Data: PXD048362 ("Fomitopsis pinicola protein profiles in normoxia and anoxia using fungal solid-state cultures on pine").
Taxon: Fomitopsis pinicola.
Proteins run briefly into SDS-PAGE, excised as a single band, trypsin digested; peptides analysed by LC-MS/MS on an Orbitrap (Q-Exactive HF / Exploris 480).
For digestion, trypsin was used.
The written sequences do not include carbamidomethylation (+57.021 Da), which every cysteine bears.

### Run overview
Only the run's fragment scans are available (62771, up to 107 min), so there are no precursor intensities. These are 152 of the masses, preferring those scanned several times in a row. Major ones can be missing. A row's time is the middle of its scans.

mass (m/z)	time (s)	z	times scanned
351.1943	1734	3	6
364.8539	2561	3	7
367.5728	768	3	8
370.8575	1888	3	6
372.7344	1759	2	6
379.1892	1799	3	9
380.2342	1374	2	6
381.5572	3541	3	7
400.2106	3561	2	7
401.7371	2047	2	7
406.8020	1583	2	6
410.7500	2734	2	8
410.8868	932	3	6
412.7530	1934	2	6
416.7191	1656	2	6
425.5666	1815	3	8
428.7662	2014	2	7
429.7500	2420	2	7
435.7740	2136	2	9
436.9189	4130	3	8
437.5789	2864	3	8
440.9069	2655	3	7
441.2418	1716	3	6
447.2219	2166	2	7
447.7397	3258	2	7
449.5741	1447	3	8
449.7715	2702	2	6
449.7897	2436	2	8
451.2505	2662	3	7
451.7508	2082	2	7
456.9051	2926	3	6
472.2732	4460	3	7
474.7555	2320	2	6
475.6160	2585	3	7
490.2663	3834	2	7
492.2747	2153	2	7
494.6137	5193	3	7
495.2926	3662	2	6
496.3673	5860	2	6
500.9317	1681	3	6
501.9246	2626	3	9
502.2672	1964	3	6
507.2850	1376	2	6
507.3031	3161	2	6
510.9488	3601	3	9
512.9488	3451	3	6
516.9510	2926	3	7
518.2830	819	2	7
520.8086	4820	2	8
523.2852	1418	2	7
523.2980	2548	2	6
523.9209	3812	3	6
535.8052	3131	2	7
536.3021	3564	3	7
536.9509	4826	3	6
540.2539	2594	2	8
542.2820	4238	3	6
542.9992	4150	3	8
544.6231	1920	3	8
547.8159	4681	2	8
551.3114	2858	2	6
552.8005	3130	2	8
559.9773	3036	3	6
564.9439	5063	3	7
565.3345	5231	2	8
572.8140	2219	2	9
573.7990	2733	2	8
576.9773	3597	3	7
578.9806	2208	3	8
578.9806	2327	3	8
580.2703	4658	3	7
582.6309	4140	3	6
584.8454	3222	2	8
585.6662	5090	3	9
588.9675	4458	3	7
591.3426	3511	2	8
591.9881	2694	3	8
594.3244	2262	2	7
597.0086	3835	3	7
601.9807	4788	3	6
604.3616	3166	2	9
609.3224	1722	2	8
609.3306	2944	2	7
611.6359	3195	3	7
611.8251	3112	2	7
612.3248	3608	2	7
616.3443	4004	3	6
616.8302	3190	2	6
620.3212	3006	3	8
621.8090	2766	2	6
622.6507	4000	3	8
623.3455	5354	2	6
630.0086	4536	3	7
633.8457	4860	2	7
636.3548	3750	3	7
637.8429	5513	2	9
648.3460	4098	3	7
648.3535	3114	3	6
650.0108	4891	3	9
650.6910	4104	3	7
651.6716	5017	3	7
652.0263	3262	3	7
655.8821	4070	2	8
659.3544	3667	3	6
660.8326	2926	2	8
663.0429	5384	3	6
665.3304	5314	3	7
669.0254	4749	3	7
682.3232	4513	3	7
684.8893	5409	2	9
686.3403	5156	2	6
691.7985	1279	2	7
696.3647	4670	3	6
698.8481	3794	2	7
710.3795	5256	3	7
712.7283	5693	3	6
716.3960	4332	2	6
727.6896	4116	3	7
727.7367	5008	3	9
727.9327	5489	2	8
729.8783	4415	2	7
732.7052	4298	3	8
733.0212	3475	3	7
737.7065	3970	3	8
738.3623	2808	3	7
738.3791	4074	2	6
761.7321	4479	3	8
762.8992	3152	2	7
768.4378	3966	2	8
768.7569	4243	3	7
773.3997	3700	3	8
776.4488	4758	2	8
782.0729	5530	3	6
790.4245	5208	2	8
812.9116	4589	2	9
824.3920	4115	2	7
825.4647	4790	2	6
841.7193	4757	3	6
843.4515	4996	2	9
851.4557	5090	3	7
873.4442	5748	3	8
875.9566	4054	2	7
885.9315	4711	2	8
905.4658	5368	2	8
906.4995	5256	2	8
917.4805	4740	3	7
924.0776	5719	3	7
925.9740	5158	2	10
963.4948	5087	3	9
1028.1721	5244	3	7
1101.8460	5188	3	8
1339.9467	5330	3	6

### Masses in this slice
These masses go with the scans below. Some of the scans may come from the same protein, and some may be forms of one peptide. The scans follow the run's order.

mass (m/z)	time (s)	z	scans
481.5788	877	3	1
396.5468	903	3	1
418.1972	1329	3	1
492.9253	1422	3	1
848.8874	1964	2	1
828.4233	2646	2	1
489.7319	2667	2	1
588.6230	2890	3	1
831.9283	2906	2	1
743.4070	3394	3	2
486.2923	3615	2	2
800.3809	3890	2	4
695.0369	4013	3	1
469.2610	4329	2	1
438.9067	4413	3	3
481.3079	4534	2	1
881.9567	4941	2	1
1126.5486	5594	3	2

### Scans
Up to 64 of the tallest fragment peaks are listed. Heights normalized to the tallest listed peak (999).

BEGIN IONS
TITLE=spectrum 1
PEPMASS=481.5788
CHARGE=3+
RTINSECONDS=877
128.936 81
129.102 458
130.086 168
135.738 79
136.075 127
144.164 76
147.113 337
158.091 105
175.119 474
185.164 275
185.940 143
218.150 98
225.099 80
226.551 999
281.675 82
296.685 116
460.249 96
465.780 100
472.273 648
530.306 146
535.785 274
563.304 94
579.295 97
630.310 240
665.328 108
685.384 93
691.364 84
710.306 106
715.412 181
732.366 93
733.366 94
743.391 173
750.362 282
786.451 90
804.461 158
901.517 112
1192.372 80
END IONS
Marked peaks: y1 +R at 175.119, y5 at 530.306, y7 +GK at 715.412, y10^2+ +PEE at 535.785, y11^2+ +S at 579.295, y13^2+ +GD at 665.328, y1-NH3 at 158.091, b7-H2O at 710.306
Proposed peptide: IGDSPEEGKGGQIR
Confidence: probable, 90%

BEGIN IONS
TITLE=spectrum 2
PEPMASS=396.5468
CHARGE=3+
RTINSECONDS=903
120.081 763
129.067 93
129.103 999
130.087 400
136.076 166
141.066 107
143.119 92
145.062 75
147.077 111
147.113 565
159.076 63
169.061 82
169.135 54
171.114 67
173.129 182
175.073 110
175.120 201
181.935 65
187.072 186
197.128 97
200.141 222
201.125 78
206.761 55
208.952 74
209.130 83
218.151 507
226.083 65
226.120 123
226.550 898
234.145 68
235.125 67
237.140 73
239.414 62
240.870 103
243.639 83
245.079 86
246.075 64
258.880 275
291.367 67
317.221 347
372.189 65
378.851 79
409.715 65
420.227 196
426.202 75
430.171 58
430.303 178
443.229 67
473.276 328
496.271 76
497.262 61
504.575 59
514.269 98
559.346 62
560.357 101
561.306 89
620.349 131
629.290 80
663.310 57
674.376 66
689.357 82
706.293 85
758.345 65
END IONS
Marked peaks: y1 +K at 147.113, y2 +A at 218.151, y3 +V at 317.221, y4 +L at 430.303, y5 +E at 559.346, y6 +D at 674.376, b2 +AK at 200.141, b4 +EN at 443.229, b5 +A at 514.269, b6 +D at 629.290, b7 +E at 758.345, y1-H2O at 129.103, y1-NH3 at 130.087, y2-NH3 at 201.125, b4-NH3 at 426.202, internal KEN at 372.189
Proposed peptide: AKENADELVAK
Confidence: secure, 99%

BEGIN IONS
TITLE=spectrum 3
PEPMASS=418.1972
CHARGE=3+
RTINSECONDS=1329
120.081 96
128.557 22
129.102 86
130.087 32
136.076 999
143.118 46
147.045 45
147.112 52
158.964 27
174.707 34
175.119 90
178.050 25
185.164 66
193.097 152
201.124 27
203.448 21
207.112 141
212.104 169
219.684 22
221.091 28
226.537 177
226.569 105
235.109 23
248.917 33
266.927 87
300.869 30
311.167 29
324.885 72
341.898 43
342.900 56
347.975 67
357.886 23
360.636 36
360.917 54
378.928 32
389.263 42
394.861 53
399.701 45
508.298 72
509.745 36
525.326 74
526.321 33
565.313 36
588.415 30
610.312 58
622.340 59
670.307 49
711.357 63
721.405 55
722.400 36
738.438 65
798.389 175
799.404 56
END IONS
Marked peaks: y1 +K at 147.112, y4 +CFR at 610.312, y5 +T at 711.357, y6 +S at 798.389, y6^2+ at 399.701, y8^2+ +GY at 509.745, b2 +YA at 235.109, y1-H2O at 129.102, y1-NH3 at 130.087, a2 at 207.112, internal GY-CO at 193.097, internal GY at 221.091, Imm-F at 120.081, Imm-Y at 136.076
Proposed peptide: YAGYSTCFRK
Confidence: secure, 99%

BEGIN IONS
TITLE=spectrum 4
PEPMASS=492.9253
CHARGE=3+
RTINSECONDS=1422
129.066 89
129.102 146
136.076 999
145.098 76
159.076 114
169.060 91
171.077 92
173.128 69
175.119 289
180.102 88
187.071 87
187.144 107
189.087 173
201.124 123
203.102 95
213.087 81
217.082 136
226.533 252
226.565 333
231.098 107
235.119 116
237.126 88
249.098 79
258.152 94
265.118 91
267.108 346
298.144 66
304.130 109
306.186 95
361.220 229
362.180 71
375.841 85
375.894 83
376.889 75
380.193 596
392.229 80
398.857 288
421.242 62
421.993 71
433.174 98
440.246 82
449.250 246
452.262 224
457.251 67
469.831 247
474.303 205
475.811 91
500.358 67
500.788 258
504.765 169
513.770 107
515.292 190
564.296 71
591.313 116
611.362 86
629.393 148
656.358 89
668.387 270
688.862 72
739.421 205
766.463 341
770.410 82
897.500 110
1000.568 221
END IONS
Marked peaks: y1 +R at 175.119, y4 +VLL at 500.358, y5 +E at 629.393, y6 +H at 766.463, y7^2+ +H at 452.262, y8 +P at 1000.568, y8^2+ at 500.788, b2 +TD at 217.082, a2 at 189.087
Proposed peptide: TDIM[+15.9949]PHHEVLLR
Confidence: secure, 99%
Another precursor seems to contribute: EGYTEGTAGHISVR, 3+, precursor 492.91. Ions: b2 at 187.071, y3 at 361.220, y4 at 474.303, y5 at 611.362, y6 at 668.387, y7 at 739.421

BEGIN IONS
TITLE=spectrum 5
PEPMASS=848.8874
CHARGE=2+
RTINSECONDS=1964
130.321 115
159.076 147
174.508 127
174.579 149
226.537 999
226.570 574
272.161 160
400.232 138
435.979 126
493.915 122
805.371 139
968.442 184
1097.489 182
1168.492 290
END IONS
Marked peaks: y8 at 805.371, y9 +Y at 968.442, y10 +E at 1097.489, y11 +A at 1168.492, b2 +SA at 159.076, b3 +I at 272.161
Proposed peptide: SAIEQAEYDGNSADVK
Confidence: probable, 90%

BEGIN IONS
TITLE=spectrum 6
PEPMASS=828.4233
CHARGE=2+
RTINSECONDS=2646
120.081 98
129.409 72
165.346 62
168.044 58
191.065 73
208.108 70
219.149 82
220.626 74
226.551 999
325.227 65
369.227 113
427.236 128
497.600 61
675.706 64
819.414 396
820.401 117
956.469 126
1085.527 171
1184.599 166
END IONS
Marked peaks: y3 +PPR at 369.227, y10 at 956.469, y12 +VE at 1184.599, b11 at 1085.527, b2-H2O at 208.108, prec-H2O^2+ at 819.414, Imm-F at 120.081
Proposed peptide: QPFVVESSGGPTTPPR
Confidence: probable, 90%

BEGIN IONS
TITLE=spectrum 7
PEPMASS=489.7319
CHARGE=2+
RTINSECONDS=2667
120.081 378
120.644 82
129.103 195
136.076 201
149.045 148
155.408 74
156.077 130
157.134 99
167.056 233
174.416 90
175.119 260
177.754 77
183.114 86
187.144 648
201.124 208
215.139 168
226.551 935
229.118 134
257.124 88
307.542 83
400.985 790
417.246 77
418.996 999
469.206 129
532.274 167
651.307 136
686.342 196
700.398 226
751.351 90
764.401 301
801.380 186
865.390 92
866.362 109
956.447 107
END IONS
Marked peaks: y1 +R at 175.119, y3 +LE at 417.246, y4 +D at 532.274, b2 +LD at 229.118, y6-CH4SO at 686.342, a2 at 201.124
Proposed peptide: LDAM[+15.9949]DLER
Confidence: probable, 90%

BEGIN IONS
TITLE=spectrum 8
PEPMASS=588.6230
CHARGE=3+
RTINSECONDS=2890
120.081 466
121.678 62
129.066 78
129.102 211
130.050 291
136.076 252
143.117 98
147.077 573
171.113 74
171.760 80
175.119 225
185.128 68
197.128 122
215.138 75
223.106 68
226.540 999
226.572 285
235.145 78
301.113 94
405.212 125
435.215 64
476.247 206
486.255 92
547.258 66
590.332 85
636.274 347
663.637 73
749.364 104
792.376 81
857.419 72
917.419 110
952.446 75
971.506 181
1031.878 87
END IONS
Marked peaks: y1 +R at 175.119, y3 +TE at 405.212, y4 +A at 476.247, y5 +C at 636.274, y6 +L at 749.364, b7 at 857.419, a2 at 235.145, Imm-Y at 136.076
Proposed peptide: VYVHMLNGTLCATER
Confidence: probable, 90%

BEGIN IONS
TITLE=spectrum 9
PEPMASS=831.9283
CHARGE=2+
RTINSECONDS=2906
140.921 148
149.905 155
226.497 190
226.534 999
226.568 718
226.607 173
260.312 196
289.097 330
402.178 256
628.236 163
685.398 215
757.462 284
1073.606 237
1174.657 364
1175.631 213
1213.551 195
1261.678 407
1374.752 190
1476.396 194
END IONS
Marked peaks: y7 at 757.462, y11 at 1073.606, y12 +T at 1174.657, y13 +S at 1261.678, y14 +L at 1374.752, b2 +CQ at 289.097, b3 +L at 402.178
Proposed peptide: CQLSTGSTAPALSTIR
Confidence: probable, 85%

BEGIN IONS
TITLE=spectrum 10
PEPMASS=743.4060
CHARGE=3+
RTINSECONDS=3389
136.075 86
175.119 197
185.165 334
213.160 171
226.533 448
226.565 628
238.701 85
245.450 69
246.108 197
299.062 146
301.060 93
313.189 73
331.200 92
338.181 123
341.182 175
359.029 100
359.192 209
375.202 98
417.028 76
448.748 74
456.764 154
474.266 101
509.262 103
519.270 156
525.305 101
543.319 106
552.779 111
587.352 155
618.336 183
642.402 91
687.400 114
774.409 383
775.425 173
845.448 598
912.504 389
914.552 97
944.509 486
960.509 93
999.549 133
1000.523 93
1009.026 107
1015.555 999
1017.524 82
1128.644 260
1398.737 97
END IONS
Marked peaks: y1 +R at 175.119, y3 +EA at 375.202, y4 +V at 474.266, y5 +L at 587.352, y8 +PEV at 912.504, y8^2+ at 456.764, y9 +S at 999.549, y13 at 1398.737, b2 +LV at 213.160, a2 at 185.165, internal PQGHV at 519.270, internal PQGHVV at 618.336
Proposed peptide: LVPQGHVVGVENSPEVLVEAR
Confidence: probable, 90%
Another precursor seems to contribute: SGTLIAVASQEGVVR, 2+, precursor 743.92. Ions: b3 at 246.108, b4 at 359.192, b6 at 543.319, y7 at 774.409, y8 at 845.448, y10 at 1015.555, y11 at 1128.644

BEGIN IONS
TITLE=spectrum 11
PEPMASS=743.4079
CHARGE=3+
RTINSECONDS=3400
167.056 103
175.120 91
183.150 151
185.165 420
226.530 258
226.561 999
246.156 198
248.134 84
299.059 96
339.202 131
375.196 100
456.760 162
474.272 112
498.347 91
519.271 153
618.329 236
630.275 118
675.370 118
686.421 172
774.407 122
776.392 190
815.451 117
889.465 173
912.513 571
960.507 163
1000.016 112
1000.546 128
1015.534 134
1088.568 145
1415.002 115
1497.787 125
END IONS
Same precursor as scan 10 and at about the same time. Recurring here: that scan's y1, y3, y4, y8 and y8^2+.
Marked peaks: y1 +R at 175.120, y2 +A at 246.156, y3 +E at 375.196, y4 +V at 474.272, y6 +VL at 686.421, y7 +E at 815.451, y8 +P at 912.513, y8^2+ at 456.760, y14 at 1497.787, y19-NH3^2+ at 1000.016, a2 at 185.165
Proposed peptide: LVPQGHVVGVENSPEVLVEAR
Confidence: probable, 90%

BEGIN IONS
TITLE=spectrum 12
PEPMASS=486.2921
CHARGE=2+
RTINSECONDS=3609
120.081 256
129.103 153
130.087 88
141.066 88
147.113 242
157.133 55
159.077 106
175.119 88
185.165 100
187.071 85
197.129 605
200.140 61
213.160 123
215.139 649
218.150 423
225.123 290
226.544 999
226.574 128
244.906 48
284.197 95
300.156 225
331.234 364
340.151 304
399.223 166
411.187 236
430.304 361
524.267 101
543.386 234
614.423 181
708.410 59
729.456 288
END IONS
Marked peaks: y1 +K at 147.113, y2 +A at 218.150, y3 +I at 331.234, y4 +V at 430.304, y5 +L at 543.386, y6 +A at 614.423, y7 +D at 729.456, y1-H2O at 129.103, y1-NH3 at 130.087, y2-H2O at 200.140, b2-H2O at 225.123, b3-H2O at 340.151, b4-H2O at 411.187, b5-H2O at 524.267, a2 at 215.139, internal DA-CO at 159.077, internal LV-CO at 185.165, internal DA at 187.071, internal LV at 213.160, internal ALV at 284.197, internal LDA at 300.156, internal DALV at 399.223
Proposed peptide: ELDALVIAK
Confidence: uncertain, 50%
Other contenders: ELDALVLAK [uncertain, 50%]
Leucine and isoleucine cannot be told apart here.

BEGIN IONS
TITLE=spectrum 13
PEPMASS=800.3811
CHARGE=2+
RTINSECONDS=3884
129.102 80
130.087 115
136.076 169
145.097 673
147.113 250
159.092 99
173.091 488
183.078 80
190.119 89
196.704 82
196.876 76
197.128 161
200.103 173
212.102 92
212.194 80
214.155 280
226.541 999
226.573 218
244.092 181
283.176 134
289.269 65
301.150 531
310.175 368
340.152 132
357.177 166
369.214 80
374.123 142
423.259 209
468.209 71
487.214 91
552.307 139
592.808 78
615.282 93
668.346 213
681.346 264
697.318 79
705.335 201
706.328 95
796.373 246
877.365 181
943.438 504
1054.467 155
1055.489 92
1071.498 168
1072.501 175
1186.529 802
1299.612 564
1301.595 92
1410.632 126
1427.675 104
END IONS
Marked peaks: y1 +K at 147.113, y2 +Y at 310.175, y3 +L at 423.259, y4 +E at 552.307, y5 +E at 681.346, y6 +D at 796.373, y7 +F at 943.438, y8 +Q at 1071.498, y9 +D at 1186.529, y10 +L at 1299.612, y11 +Q at 1427.675, b2 +TA at 173.091, b3 +Q at 301.150, y1-H2O at 129.102, y1-NH3 at 130.087, y8-NH3 at 1054.467, y11-NH3 at 1410.632, y11-H2O^2+ at 705.335, a2 at 145.097, internal AQ at 200.103, internal DQ at 244.092, internal QLD at 357.177, Imm-Y at 136.076, y8 13C at 1072.501
Proposed peptide: TAQLDQFDEELYK
Confidence: secure, 99%

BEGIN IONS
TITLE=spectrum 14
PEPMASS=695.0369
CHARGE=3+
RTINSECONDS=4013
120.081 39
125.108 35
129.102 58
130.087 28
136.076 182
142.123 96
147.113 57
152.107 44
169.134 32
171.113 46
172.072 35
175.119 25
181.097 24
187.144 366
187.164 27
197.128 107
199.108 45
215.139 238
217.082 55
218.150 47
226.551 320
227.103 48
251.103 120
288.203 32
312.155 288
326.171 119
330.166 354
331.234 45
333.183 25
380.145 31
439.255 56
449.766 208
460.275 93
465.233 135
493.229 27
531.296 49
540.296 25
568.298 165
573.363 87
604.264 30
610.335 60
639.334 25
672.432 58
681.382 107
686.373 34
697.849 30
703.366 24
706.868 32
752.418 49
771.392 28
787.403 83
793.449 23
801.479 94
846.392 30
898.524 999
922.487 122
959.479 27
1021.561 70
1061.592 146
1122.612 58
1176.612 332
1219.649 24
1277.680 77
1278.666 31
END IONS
Marked peaks: y1 +R at 175.119, y2 +I at 288.203, y8 at 787.403, y14^2+ at 771.392, b2 +TL at 215.139, b3 +D at 330.166, b2-H2O at 197.128, b3-H2O at 312.155, a2 at 187.144, Imm-F at 120.081
Proposed peptide: TLDVLHFIDNKGGNAAEIR
Confidence: probable, 90%
Another precursor seems to contribute: LTDYPEVIEIAK, 2+, precursor 695.88. Ions: y1 at 147.113, y2 at 218.150, y3 at 331.234, y4 at 460.275, b4 at 493.229, y5 at 573.363, y6 at 672.432, y8 at 898.524, y9 at 1061.592, y10 at 1176.612

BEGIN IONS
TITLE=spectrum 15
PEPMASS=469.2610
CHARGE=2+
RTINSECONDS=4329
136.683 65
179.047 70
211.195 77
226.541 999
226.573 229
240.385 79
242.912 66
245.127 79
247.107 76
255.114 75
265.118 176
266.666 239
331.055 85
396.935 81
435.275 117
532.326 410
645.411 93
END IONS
Marked peaks: y3 +FLR at 435.275, y4 +P at 532.326, y4^2+ at 266.666, y5 +L at 645.411, a2 at 265.118
Proposed peptide: EYLPFLR
Confidence: probable, 95%

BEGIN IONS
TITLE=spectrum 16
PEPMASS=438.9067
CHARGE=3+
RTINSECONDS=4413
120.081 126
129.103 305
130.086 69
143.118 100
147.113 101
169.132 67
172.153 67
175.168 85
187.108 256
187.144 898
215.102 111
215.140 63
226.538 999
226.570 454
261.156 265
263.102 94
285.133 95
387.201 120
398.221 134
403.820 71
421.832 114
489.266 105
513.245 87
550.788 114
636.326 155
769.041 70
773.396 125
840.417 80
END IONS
Marked peaks: y1 +K at 147.113, y2 +N at 261.156, y4 +ID at 489.266, y6 +HF at 773.396, y6^2+ at 387.201, y9^2+ +DVL at 550.788, b2 +TL at 215.140, y1-H2O at 129.103, y1-NH3 at 130.086, a2 at 187.144, internal DV-CO at 187.108, internal DV at 215.102, internal HF at 285.133, internal LHF at 398.221, internal HFID at 513.245, Imm-F at 120.081
Proposed peptide: TLDVLHFIDNK
Confidence: secure, 99%

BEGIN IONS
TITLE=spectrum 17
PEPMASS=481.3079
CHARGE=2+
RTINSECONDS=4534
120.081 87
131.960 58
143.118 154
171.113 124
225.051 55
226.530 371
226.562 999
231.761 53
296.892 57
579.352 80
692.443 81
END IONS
Marked peaks: y5 at 579.352, y6 +L at 692.443, b2 +GL at 171.113, a2 at 143.118, Imm-F at 120.081
Proposed peptide: GLVLFLTAK
Confidence: probable, 90%

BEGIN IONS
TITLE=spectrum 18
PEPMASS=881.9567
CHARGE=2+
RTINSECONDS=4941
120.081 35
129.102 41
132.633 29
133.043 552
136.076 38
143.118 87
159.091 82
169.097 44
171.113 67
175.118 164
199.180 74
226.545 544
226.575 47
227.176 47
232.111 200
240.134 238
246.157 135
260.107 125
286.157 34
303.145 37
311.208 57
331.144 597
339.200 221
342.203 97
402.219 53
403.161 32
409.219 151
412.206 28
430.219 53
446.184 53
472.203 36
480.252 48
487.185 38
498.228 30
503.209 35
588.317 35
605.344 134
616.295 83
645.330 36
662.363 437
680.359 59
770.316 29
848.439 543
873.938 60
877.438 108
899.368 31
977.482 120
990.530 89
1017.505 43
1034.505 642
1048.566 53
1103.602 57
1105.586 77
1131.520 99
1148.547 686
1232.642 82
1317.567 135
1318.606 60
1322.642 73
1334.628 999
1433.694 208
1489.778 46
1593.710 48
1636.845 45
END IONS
Marked peaks: y4 at 480.252, y6 +SI at 680.359, y10 at 1048.566, y11 +G at 1105.586, y13 +GC at 1322.642, b2 +IL at 227.176, b3 +D at 342.203, y1-H2O at 129.102, a2 at 199.180, Imm-F at 120.081, Imm-C(cam) at 133.043
Proposed peptide: ILDVGCGPGTISIDFAK
Confidence: probable, 90%
Another precursor seems to contribute: GLCVWNGEWGPVYAR, 2+, precursor 882.42. Ions: b2 at 171.113, y1 at 175.118, y2 at 246.157, b3 at 331.144, y3 at 409.219, y5 at 605.344, b5 at 616.295, y6 at 662.363, y7 at 848.439, y8 at 977.482, y9 at 1034.505, y10 at 1148.547, y11 at 1334.628, y12 at 1433.694

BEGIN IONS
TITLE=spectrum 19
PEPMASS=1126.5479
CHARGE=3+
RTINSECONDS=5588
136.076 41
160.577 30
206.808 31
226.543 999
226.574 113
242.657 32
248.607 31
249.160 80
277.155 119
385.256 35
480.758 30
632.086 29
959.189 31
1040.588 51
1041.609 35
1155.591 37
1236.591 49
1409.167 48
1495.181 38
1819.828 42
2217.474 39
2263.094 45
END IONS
Marked peaks: y3 +PIR at 385.256, y9 at 1040.588, y10 +D at 1155.591, y15 at 1819.828, y21^2+ at 1236.591, b2 +YL at 277.155, a2 at 249.160, Imm-Y at 136.076
Proposed peptide: YLIATSEQPISAFHSDEWFDSPETQLPIR
Confidence: uncertain, 60%

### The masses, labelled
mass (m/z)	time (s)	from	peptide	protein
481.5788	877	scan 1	IGDSPEEGKGGQIR	J domain-containing protein (S8DSZ0)
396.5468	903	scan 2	AKENADELVAK	serine--tRNA ligase (S8EAI0)
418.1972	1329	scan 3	YAGYSTCFRK	serine--tRNA ligase (S8EAI0)
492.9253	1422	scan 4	TDIM[+15.9949]PHHEVLLR	serine--tRNA ligase (S8EAI0)
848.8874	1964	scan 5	SAIEQAEYDGNSADVK	J domain-containing protein (S8DSZ0)
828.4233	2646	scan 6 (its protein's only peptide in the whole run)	QPFVVESSGGPTTPPR	Serine/threonine-protein phosphatase 2A 56 kDa regulatory subunit (A0A165P3Q0) (rests on one peptide)
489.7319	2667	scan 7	LDAM[+15.9949]DLER	serine--tRNA ligase (S8EAI0)
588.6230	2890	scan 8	VYVHMLNGTLCATER	serine--tRNA ligase (S8EAI0)
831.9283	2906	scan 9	CQLSTGSTAPALSTIR	J domain-containing protein (S8DSZ0)
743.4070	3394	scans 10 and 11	LVPQGHVVGVENSPEVLVEAR	Methyltransferase domain-containing protein (S8EII5)
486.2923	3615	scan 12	ELDALVIAK (I or L uncertain)	serine--tRNA ligase (S8EAI0)
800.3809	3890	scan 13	TAQLDQFDEELYK	serine--tRNA ligase (S8EAI0)
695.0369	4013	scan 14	TLDVLHFIDNKGGNAAEIR	serine--tRNA ligase (S8EAI0)
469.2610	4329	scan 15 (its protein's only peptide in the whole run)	EYLPFLR	Elongator complex protein 1 (S8F4J4) (rests on one peptide)
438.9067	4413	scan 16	TLDVLHFIDNK	serine--tRNA ligase (S8EAI0)
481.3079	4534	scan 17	GLVLFLTAK	J domain-containing protein (S8DSZ0)
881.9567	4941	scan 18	ILDVGCGPGTISIDFAK	Methyltransferase domain-containing protein (S8EII5)
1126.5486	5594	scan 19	YLIATSEQPISAFHSDEWFDSPETQLPIR (uncertain)	serine--tRNA ligase (S8EAI0), if the peptide is right

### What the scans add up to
- Scans 1, 5, 9 and 17: 4 peptides of J domain-containing protein (FOMPIDRAFT_1026237, S8DSZ0, Fomitopsis schrenkii). These scans cover residues 111-126, 228-236, 297-310 and 370-385 of its 535 residues.
- Scans 2, 3, 4, 7, 8, 12, 13, 14 and 16: 9 peptides of serine--tRNA ligase (FOMPIDRAFT_1119187, S8EAI0, Fomitopsis schrenkii). These scans cover residues 2-20, 70-80, 83-91, 145-164, 217-229, 267-276 and 392-406 of its 452 residues. Scan 19 may belong here too.
- Scans 10, 11 and 18: 2 peptides of Methyltransferase domain-containing protein (FOMPIDRAFT_1022157, S8EII5, Fomitopsis schrenkii). These scans cover residues 43-80 of its 273 residues.